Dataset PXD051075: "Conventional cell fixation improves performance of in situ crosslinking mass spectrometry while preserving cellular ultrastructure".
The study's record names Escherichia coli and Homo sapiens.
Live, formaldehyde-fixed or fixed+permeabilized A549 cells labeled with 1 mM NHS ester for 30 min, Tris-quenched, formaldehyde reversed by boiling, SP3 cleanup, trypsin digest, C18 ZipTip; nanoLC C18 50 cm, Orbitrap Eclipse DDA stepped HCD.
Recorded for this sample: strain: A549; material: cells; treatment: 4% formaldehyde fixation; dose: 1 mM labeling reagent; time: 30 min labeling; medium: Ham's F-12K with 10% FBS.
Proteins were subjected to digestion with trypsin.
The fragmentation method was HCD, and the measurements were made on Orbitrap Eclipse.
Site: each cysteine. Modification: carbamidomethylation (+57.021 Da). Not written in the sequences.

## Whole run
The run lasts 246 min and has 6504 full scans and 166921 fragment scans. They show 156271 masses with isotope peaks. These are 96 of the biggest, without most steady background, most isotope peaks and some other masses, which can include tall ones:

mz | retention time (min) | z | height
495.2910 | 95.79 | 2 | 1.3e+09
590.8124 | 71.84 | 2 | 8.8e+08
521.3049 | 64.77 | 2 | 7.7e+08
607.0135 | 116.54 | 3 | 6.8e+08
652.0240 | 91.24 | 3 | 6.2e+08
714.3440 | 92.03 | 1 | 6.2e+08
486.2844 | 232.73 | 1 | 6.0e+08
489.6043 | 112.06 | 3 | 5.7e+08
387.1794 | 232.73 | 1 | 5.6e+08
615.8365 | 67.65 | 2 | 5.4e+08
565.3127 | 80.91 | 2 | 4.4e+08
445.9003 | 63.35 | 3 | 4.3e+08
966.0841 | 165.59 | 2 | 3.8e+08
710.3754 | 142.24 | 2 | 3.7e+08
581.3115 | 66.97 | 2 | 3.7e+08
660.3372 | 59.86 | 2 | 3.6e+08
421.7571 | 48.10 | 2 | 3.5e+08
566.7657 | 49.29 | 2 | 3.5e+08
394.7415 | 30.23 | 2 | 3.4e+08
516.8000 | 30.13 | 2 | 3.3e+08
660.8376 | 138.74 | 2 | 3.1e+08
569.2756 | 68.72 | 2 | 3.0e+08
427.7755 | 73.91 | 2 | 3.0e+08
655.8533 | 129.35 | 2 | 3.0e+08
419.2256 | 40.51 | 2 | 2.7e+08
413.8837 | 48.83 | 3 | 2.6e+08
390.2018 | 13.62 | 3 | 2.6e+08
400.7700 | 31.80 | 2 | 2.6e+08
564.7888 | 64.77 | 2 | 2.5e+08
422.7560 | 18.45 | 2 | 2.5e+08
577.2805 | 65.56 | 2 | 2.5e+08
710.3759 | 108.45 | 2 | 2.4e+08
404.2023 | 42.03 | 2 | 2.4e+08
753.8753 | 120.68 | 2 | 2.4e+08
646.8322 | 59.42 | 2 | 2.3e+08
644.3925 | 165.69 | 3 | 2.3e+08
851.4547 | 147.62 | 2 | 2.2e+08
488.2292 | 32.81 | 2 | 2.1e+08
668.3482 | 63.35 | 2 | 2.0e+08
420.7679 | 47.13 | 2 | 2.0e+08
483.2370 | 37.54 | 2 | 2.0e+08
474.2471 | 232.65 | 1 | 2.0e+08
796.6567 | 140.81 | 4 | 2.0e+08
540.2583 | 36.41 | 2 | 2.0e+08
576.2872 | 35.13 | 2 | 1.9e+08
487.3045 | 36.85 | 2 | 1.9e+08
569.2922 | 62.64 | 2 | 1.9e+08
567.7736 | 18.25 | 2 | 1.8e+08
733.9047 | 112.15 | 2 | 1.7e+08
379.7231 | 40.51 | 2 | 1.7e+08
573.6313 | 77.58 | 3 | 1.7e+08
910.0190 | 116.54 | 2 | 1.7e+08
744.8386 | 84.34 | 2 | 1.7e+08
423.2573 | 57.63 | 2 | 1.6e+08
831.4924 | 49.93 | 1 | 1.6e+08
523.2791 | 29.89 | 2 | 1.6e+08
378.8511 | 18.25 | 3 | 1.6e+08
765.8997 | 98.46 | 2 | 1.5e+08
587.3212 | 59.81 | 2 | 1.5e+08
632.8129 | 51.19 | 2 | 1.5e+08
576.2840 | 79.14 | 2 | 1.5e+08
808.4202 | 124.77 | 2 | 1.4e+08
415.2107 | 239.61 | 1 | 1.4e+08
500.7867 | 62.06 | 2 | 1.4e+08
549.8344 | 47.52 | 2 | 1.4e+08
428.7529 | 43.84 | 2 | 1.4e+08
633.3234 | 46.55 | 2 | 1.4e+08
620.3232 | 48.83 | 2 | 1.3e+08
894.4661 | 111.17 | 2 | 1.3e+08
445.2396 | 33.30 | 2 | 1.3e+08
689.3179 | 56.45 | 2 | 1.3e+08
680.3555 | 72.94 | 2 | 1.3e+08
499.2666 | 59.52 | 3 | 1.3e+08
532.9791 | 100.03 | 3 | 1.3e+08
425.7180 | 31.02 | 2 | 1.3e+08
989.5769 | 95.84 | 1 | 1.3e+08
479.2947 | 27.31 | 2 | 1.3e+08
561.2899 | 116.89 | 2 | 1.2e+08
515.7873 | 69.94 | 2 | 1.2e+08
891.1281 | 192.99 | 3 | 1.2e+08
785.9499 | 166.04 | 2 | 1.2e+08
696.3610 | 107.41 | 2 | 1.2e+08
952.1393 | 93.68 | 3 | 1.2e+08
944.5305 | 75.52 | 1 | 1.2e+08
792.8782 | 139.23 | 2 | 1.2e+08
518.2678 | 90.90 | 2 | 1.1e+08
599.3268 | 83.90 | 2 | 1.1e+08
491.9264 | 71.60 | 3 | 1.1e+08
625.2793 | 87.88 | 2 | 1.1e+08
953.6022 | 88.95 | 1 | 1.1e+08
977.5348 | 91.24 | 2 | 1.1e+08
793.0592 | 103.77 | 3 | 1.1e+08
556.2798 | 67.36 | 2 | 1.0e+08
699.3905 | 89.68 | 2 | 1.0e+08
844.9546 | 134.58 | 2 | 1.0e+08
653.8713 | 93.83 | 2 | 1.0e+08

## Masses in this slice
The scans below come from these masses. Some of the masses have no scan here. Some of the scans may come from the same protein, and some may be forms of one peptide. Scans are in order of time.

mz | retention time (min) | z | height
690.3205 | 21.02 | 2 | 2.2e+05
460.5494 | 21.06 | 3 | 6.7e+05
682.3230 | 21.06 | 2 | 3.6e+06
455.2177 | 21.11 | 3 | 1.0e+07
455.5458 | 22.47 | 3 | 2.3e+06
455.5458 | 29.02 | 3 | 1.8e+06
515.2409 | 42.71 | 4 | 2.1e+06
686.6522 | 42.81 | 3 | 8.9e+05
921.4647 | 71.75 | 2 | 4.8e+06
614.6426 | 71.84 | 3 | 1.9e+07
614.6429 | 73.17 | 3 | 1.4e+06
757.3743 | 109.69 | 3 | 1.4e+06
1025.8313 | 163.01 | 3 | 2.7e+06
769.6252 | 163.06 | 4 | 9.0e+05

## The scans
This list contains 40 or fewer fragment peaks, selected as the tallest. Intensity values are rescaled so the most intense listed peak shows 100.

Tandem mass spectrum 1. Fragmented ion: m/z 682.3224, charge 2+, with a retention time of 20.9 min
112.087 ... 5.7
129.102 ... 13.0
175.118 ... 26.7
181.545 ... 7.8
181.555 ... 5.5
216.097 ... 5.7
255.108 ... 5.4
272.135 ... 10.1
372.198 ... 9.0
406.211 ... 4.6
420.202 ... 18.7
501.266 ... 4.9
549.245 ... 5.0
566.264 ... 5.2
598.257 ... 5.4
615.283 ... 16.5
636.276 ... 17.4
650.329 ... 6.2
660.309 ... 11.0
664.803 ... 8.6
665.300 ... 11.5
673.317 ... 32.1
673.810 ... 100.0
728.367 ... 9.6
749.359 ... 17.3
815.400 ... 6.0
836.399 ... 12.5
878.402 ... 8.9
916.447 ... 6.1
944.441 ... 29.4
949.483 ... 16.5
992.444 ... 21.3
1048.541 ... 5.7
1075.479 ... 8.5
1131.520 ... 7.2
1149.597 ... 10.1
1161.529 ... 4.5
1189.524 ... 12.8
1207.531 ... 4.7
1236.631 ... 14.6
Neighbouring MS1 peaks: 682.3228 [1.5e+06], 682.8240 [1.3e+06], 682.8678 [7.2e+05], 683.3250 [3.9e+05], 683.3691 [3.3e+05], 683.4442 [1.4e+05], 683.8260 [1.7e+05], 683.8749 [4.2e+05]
Assignments: 673.810 [p-NH3(2+)], 673.317 [p-H2O(2+)], 944.441 [b8], 175.118 [y1], 992.444 [y8], 420.202 [y3], 636.276 [y5], 749.359 [y6], 615.283 [b5], 1189.524 [b10], 272.135 [y2-NH3], 728.367 [b6], 372.198 [b3], 878.402 [y7], 1075.479 [b9], 1131.520 [y9-NH3], 916.447 [a8], 815.400 [b7], 112.087 [imm. R-NH3], 216.097 [b2], 598.257 [b5-NH3], 566.264 [y9-NH3(2+)], 549.245 [y4], 1161.529 [a10]
First choice: NTRNEISEMNR, probability 0.99
Source protein: Keratin, type II cytoskeletal 7 (KRT7, P08729) (or a close relative)

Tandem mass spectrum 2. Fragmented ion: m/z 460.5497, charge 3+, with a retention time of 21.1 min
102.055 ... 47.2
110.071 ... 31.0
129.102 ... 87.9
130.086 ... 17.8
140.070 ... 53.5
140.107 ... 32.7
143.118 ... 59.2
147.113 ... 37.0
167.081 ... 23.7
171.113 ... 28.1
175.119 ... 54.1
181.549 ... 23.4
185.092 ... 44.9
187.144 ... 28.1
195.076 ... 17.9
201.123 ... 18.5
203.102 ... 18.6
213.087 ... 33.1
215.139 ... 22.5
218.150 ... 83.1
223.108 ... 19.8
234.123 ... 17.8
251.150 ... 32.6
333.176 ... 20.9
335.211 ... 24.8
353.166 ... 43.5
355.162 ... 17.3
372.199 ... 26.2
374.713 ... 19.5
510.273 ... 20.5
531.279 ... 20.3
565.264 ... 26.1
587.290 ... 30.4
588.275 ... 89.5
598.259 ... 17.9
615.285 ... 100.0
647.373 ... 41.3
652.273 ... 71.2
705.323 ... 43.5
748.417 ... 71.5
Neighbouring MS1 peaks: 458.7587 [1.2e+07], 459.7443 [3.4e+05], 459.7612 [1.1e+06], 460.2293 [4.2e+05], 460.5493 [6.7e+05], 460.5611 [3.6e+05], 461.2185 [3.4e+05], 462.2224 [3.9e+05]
Relative to scan 1, the neutral mass is about 16.00 Da heavier. Recurring here: scan 1's b3, b5 and y1. Moved by the same mass: scan 1's y5 to 652.273.
Assignments: 615.285 [b5], 588.275 [y5-CH4SO], 652.273 [y5], 175.119 [y1], 102.055 [imm. E], 587.290 [a5], 372.199 [b3], 598.259 [b5-NH3]
First choice: NTRNEISEM[Oxidation]NR, probability 0.90
Source protein: Keratin, type II cytoskeletal 7 (KRT7, P08729) (or a close relative)

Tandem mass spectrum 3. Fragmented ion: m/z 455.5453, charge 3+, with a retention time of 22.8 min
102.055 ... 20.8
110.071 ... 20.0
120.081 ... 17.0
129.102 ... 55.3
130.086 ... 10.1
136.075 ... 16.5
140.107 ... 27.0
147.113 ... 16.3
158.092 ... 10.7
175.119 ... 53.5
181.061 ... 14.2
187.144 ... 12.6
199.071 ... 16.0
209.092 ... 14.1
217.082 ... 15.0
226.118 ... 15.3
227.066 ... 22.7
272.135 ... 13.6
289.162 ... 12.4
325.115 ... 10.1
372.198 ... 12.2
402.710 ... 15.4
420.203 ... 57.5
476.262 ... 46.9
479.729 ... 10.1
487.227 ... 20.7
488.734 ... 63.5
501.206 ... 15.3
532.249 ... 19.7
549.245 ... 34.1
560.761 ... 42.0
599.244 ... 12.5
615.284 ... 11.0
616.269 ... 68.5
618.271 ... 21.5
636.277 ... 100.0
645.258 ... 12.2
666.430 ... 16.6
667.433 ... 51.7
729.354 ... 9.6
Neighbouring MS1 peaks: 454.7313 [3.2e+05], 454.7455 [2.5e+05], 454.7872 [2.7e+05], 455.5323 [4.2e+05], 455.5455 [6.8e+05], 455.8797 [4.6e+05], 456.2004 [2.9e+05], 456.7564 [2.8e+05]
Relative to scan 1, the neutral mass is about 0.98 Da heavier. Shared peaks include that scan's y1, y3, y4 and y5. Moved by the same mass: that scan's b2 to 217.082, b5 to 616.269, b6 to 729.354.
Assignments: 636.277 [y5], 616.269 [b5], 420.203 [y3], 175.119 [y1], 549.245 [y4], 618.271 [y5-H2O], 102.055 [imm. E], 487.227 [b4], 199.071 [b2-H2O], 217.082 [b2], 272.135 [y2-NH3], 599.244 [b5-NH3], 289.162 [y2], 372.198 [int. TRN], 158.092 [y1-NH3], 729.354 [b6]
First choice: N[Deamidated]TRNEISEMNR, probability 0.60; alternatively NTRN[Deamidated]EISEMNR, probability 0.35
Positional isomers that this scan does not fully resolve.
Source protein: Keratin, type II cytoskeletal 7 (KRT7, P08729) (or a close relative)

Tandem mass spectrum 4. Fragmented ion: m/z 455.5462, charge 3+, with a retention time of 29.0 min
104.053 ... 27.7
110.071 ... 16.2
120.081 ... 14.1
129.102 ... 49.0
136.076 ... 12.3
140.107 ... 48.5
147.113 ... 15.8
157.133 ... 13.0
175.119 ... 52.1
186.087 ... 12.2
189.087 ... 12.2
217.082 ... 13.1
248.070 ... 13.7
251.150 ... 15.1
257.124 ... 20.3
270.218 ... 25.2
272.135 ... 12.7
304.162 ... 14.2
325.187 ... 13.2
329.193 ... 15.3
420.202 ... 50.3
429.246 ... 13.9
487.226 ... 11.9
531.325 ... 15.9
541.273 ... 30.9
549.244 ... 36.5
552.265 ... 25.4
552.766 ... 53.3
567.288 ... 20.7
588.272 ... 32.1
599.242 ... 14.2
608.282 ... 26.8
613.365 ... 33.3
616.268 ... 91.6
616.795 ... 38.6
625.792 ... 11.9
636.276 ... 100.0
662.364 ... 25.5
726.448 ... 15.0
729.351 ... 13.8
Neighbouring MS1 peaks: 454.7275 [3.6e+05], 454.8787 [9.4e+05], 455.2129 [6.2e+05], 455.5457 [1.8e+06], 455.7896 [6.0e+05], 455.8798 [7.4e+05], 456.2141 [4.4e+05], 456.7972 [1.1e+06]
Relative to scan 1, this peptide measures about 0.99 Da heavier. The peaks in common include scan 1's y1, y3, y4 and y5. Shifted by that mass: scan 1's b5 to 616.268, b6 to 729.351.
Assignments: 636.276 [y5], 616.268 [b5], 175.119 [y1], 420.202 [y3], 549.244 [y4], 588.272 [a5], 104.053 [imm. M], 599.242 [b5-NH3], 729.351 [b6], 217.082 [int. SE], 272.135 [y2-NH3], 189.087 [int. SE-CO], 487.226 [b4], 625.792 [y10(2+)]
First choice: NTRN[Deamidated]EISEMNR, probability 0.80; alternatively N[Deamidated]TRNEISEMNR, probability 0.10
Positional isomers that this scan does not fully resolve.
Source protein: Keratin, type II cytoskeletal 7 (KRT7, P08729) (or a close relative)

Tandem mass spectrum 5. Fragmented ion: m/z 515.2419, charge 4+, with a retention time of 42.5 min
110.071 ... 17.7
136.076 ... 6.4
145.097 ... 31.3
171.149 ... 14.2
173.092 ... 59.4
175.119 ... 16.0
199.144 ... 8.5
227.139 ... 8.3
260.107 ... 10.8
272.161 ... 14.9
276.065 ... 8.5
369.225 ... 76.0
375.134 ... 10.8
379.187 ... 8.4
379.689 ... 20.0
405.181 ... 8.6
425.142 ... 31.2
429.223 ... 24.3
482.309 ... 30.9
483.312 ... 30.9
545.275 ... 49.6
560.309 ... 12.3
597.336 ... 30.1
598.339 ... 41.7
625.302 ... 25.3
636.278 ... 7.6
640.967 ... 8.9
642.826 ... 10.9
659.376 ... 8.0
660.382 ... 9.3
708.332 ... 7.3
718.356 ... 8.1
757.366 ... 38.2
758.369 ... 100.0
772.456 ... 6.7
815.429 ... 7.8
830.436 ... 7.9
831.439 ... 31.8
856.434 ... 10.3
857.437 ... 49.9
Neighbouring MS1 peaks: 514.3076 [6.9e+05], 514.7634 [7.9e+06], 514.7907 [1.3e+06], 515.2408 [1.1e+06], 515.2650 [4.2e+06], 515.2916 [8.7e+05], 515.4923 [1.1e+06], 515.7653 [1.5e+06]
Assignments: 545.275 [y13(3+)], 425.142 [b4], 625.302 [y10(2+)], 110.071 [imm. H], 175.119 [y1], 640.967 [y16(3+)], 405.181 [b7(2+)], 636.278 [y5]
First choice: HGDDLRN[Deamidated]TRNEISEMNR, probability 0.35
Source protein: Keratin, type II cytoskeletal 7 (KRT7, P08729) (or a close relative), if the peptide is right

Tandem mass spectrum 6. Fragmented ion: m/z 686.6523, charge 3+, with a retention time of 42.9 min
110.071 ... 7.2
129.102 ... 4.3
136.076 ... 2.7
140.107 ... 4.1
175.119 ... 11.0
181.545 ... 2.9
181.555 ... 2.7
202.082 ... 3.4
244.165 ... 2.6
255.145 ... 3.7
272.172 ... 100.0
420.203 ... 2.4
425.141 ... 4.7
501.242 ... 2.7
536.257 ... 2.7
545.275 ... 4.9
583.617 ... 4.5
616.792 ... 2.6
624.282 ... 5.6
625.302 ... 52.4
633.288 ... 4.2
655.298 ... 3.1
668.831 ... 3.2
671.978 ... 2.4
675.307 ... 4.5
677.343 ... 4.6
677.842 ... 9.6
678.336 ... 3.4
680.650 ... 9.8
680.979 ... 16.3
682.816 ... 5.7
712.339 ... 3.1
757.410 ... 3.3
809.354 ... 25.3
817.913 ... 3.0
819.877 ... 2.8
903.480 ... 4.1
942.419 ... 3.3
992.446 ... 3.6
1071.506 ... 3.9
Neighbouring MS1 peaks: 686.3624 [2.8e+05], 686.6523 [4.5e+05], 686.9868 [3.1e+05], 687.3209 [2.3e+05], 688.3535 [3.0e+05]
Compared with scan 1, this peptide measures about 694.30 Da heavier. Recurring here: scan 1's y1, y3 and y8.
Assignments: 625.302 [y10(2+)], 809.354 [b7], 680.979 [p-NH3(3+)], 175.119 [y1], 680.650 [p-H2O(3+)], 110.071 [imm. H], 682.816 [y11(2+)], 425.141 [b4], 583.617 [y14(3+)], 992.446 [y8], 942.419 [b16(2+)], 655.298 [b11(2+)], 819.877 [b14(2+)], 501.242 [int. TRNE], 616.792 [y10-NH3(2+)], 420.203 [y3]
First choice: HGDDLRN[Deamidated]TRNEISEMNR, probability 0.90
Source protein: Keratin, type II cytoskeletal 7 (KRT7, P08729) (or a close relative)

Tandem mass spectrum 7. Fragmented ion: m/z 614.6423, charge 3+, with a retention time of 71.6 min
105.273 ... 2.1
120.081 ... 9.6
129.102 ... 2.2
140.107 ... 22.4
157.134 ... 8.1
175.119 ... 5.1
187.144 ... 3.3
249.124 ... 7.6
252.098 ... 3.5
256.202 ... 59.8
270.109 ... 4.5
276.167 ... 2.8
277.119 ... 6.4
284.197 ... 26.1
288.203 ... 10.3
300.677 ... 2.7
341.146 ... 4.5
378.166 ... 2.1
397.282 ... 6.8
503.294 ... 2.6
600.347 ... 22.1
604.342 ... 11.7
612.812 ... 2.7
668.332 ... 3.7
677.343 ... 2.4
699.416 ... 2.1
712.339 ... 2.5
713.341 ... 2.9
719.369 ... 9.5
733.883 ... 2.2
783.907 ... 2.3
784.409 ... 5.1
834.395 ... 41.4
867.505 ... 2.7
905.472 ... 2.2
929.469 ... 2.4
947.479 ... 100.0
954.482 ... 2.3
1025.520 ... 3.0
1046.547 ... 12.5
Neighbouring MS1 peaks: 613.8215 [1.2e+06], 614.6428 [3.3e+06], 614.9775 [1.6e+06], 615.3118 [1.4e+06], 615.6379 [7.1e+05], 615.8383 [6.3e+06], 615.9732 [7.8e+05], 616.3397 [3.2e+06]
Assignments: 288.203 [y2], 120.081 [imm. F], 249.124 [a2], 277.119 [b2], 175.119 [y1], 712.339 [y6], 378.166 [b3]
First choice: FETLQAQAGK[Propionyl]HGDDLR, probability 0.35
Source protein: Keratin, type II cytoskeletal 7 (KRT7, P08729) (or a close relative), if the peptide is right

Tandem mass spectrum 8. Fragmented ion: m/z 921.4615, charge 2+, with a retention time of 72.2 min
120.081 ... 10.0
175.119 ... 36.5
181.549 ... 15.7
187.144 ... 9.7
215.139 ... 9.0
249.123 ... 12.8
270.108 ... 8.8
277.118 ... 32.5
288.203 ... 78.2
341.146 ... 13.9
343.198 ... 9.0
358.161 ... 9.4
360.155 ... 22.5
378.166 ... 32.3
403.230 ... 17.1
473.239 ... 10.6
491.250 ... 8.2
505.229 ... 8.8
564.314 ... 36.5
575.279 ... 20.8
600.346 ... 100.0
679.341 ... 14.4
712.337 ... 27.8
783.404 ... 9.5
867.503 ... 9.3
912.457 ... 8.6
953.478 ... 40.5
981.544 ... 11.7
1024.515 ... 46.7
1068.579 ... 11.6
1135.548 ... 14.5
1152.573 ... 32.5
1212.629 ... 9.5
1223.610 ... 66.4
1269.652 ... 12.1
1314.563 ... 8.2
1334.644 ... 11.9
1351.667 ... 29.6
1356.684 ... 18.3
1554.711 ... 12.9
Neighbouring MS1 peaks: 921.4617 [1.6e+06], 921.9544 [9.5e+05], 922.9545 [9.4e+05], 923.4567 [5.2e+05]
Assignments: 288.203 [y2], 1223.610 [y11], 1024.515 [y9], 953.478 [y8], 175.119 [y1], 277.118 [b2], 1152.573 [y10], 378.166 [b3], 1351.667 [y12], 712.337 [y6], 360.155 [b3-H2O], 575.279 [y5], 403.230 [y3], 1135.548 [y10-NH3], 1554.711 [b14], 249.123 [a2], 1334.644 [y12-NH3], 473.239 [b4-H2O], 120.081 [imm. F], 187.144 [int. TL-CO], 783.404 [y14(2+)], 215.139 [int. TL], 343.198 [int. TLQ], 912.457 [p-H2O(2+)], 491.250 [b4]
First choice: FETLQAQAGK[Propionyl]HGDDLR, probability 0.90
Source protein: Keratin, type II cytoskeletal 7 (KRT7, P08729) (or a close relative)

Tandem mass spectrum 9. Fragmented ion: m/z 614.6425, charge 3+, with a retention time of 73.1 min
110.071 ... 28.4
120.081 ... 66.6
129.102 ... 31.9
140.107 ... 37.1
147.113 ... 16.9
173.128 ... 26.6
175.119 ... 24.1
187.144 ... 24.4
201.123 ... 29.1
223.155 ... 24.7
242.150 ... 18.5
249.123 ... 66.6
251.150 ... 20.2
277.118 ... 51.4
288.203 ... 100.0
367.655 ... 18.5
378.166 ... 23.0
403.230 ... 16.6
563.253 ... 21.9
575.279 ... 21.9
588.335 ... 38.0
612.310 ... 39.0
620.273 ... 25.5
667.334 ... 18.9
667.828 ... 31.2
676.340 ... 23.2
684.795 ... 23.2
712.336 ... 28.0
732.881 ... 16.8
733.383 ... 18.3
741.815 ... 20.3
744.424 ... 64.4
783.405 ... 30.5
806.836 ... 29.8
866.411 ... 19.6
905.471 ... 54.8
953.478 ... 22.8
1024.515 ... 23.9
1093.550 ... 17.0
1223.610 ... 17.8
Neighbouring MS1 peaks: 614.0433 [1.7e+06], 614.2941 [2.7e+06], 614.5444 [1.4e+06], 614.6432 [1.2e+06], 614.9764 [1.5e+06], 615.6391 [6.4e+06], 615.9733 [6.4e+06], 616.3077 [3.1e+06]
Same neutral mass as scan 8, in a different charge state. Shared peaks include scan 8's y2, y3, y5, y6, y8, y9, y11 and y14(2+).
Assignments: 288.203 [y2], 120.081 [imm. F], 249.123 [a2], 277.118 [b2], 612.310 [y11(2+)], 667.828 [y12-NH3(2+)], 783.405 [y14(2+)], 110.071 [imm. H], 712.336 [y6], 175.119 [y1], 1024.515 [y9], 676.340 [y12(2+)], 378.166 [b3], 953.478 [y8], 575.279 [y5], 667.334 [y12-H2O(2+)], 242.150 [int. LQ], 733.383 [y13(2+) isotope], 1223.610 [y11], 732.881 [y13(2+)], 403.230 [y3]
First choice: FETLQAQAGK[Propionyl]HGDDLR, probability 0.85
Source protein: Keratin, type II cytoskeletal 7 (KRT7, P08729) (or a close relative)

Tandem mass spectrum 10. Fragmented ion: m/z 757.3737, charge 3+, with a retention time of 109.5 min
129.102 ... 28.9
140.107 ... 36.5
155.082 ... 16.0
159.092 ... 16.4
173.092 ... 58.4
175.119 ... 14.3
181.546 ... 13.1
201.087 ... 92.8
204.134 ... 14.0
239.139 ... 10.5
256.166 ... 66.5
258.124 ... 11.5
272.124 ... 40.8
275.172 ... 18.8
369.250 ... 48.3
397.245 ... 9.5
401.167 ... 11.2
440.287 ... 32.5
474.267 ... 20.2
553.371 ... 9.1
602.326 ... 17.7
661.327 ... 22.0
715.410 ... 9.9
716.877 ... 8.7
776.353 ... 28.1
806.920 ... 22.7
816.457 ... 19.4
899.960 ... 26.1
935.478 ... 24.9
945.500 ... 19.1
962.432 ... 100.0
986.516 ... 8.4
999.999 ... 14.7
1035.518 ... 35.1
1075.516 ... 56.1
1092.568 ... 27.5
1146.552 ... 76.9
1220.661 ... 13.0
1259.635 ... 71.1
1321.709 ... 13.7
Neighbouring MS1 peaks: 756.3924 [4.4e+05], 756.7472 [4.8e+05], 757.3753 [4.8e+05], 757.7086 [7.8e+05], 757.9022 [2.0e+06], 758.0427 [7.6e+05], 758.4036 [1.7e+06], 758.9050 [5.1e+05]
Assignments: 201.087 [b2], 173.092 [a2], 272.124 [b3], 1035.518 [y18(2+)], 129.102 [y1-H2O], 1092.568 [y10], 899.960 [y15(2+)], 935.478 [y16(2+)], 806.920 [y14(2+)], 474.267 [y5], 816.457 [y8], 945.500 [y9], 275.172 [y3], 602.326 [y6], 159.092 [imm. W], 999.999 [y17(2+)], 204.134 [y2], 1321.709 [y12], 1220.661 [y11], 258.124 [int. AW], 401.167 [b4], 715.410 [y7], 716.877 [y13-NH3(2+)]
First choice: AEAEAWYQTKFETLQAQAGK, probability 0.99
Source protein: Keratin, type II cytoskeletal 7 (KRT7, P08729) (or a close relative)

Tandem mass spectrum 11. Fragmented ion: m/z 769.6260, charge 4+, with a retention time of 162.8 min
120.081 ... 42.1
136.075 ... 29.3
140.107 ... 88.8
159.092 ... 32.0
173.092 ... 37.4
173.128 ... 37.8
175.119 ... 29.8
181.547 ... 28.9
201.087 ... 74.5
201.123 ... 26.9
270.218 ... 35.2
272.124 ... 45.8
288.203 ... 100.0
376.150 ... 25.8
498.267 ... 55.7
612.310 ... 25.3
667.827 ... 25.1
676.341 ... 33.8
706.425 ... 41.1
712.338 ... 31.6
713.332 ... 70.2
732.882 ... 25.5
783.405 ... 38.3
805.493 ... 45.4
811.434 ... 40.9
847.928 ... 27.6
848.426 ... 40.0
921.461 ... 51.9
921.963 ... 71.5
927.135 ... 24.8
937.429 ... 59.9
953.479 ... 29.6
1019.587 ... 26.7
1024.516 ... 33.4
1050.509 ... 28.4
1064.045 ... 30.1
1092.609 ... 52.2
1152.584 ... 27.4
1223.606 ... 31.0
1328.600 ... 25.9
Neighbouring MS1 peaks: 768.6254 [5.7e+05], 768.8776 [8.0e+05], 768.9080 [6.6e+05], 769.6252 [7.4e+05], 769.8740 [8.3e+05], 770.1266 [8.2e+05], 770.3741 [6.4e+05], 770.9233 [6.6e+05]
Compared with scan 8, this peptide measures about 1233.57 Da heavier. Recurring here: scan 8's y1, y2, y6, y8, y9, y10, y11 and y14(2+).
Assignments: 288.203 [y2], 201.087 [b2], 921.963 [y16(2+) isotope], 921.461 [y16(2+)], 272.124 [b3], 120.081 [imm. F], 848.426 [y15(2+) isotope], 783.405 [y14(2+)], 173.092 [a2], 676.341 [y12(2+)], 1024.516 [y9], 159.092 [imm. W], 712.338 [y6], 1223.606 [y11], 1064.045 [y18(2+)], 175.119 [y1], 953.479 [y8], 136.075 [imm. Y], 847.928 [y15(2+)], 1152.584 [y10], 732.882 [y13(2+)], 612.310 [y11(2+)], 667.827 [y12-NH3(2+)]
First choice: AEAEAWYQTK[Propionyl]FETLQAQAGK[Propionyl]HGDDLR, probability 0.90
Source protein: Keratin, type II cytoskeletal 7 (KRT7, P08729) (or a close relative)

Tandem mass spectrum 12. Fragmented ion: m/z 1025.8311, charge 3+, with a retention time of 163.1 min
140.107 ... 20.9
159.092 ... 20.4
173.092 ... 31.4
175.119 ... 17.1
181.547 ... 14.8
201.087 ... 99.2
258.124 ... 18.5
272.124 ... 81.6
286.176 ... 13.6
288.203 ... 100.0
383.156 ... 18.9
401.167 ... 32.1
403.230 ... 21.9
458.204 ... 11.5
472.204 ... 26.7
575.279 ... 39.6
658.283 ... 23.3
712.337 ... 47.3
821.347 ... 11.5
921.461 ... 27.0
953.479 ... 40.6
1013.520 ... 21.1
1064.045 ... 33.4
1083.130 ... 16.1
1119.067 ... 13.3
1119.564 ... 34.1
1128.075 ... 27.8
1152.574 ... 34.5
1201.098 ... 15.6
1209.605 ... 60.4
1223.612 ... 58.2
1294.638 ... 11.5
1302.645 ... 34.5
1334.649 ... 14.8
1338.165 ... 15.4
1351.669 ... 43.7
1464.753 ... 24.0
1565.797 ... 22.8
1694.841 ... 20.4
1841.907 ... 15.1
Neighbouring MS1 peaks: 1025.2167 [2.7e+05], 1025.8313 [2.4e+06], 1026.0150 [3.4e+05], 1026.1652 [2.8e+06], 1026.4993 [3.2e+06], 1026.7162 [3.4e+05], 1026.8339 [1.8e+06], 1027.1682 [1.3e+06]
Same neutral mass as scan 11, at another charge and at about the same time. Shared peaks include scan 11's y1, y2, y6, y8, y10, y11, y16(2+) and y18(2+).
Assignments: 288.203 [y2], 201.087 [b2], 272.124 [b3], 1209.605 [y20(2+)], 1223.612 [y11], 712.337 [y6], 1351.669 [y12], 953.479 [y8], 575.279 [y5], 1302.645 [y21(2+)], 1152.574 [y10], 1119.564 [y19-NH3(2+)], 1064.045 [y18(2+)], 401.167 [b4], 173.092 [a2], 1128.075 [y19(2+)], 921.461 [y16(2+)], 472.204 [b5], 1464.753 [y13], 658.283 [b6], 1565.797 [y14], 403.230 [y3], 1013.520 [y17(2+)], 159.092 [imm. W], 1694.841 [y15], 383.156 [b4-H2O], 258.124 [int. AW], 175.119 [y1], 1201.098 [y20-NH3(2+)], 1338.165 [y22(2+)], 1841.907 [y16], 1334.649 [y12-NH3], 286.176 [int. TK[Propionyl]], 1119.067 [y19-H2O(2+)], 821.347 [b7], 458.204 [int. AEAW]
First choice: AEAEAWYQTK[Propionyl]FETLQAQAGK[Propionyl]HGDDLR, probability 0.90
Source protein: Keratin, type II cytoskeletal 7 (KRT7, P08729) (or a close relative)

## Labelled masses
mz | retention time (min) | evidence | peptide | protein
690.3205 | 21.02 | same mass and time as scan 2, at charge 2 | NTRNEISEM[Oxidation]NR | KRT7 (or a close relative)
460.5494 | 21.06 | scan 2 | NTRNEISEM[Oxidation]NR | KRT7 (or a close relative)
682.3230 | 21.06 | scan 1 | NTRNEISEMNR | KRT7 (or a close relative)
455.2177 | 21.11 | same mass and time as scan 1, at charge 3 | NTRNEISEMNR | KRT7 (or a close relative)
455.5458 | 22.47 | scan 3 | N[Deamidated]TRNEISEMNR (site uncertain) | KRT7 (or a close relative)
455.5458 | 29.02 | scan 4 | NTRN[Deamidated]EISEMNR (site uncertain) | KRT7 (or a close relative)
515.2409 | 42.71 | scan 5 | HGDDLRN[Deamidated]TRNEISEMNR (only a guess) | KRT7 (or a close relative), if the peptide is right
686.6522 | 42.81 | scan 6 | HGDDLRN[Deamidated]TRNEISEMNR | KRT7 (or a close relative)
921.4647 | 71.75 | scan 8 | FETLQAQAGK[Propionyl]HGDDLR | KRT7 (or a close relative)
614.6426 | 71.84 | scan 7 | FETLQAQAGK[Propionyl]HGDDLR (only a guess) | KRT7 (or a close relative), if the peptide is right
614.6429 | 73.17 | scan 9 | FETLQAQAGK[Propionyl]HGDDLR | KRT7 (or a close relative)
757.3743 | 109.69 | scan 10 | AEAEAWYQTKFETLQAQAGK | KRT7 (or a close relative)
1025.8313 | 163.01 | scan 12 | AEAEAWYQTK[Propionyl]FETLQAQAGK[Propionyl]HGDDLR | KRT7 (or a close relative)
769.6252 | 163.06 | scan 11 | AEAEAWYQTK[Propionyl]FETLQAQAGK[Propionyl]HGDDLR | KRT7 (or a close relative)

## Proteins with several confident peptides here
- Scans 1, 2, 3, 4, 6, 8, 9, 10, 11 and 12: 5 peptides of Keratin, type II cytoskeletal 7 (KRT7, P08729). These scans cover residues 277-313 of its 469 residues. Scans 5 and 7 may belong here too.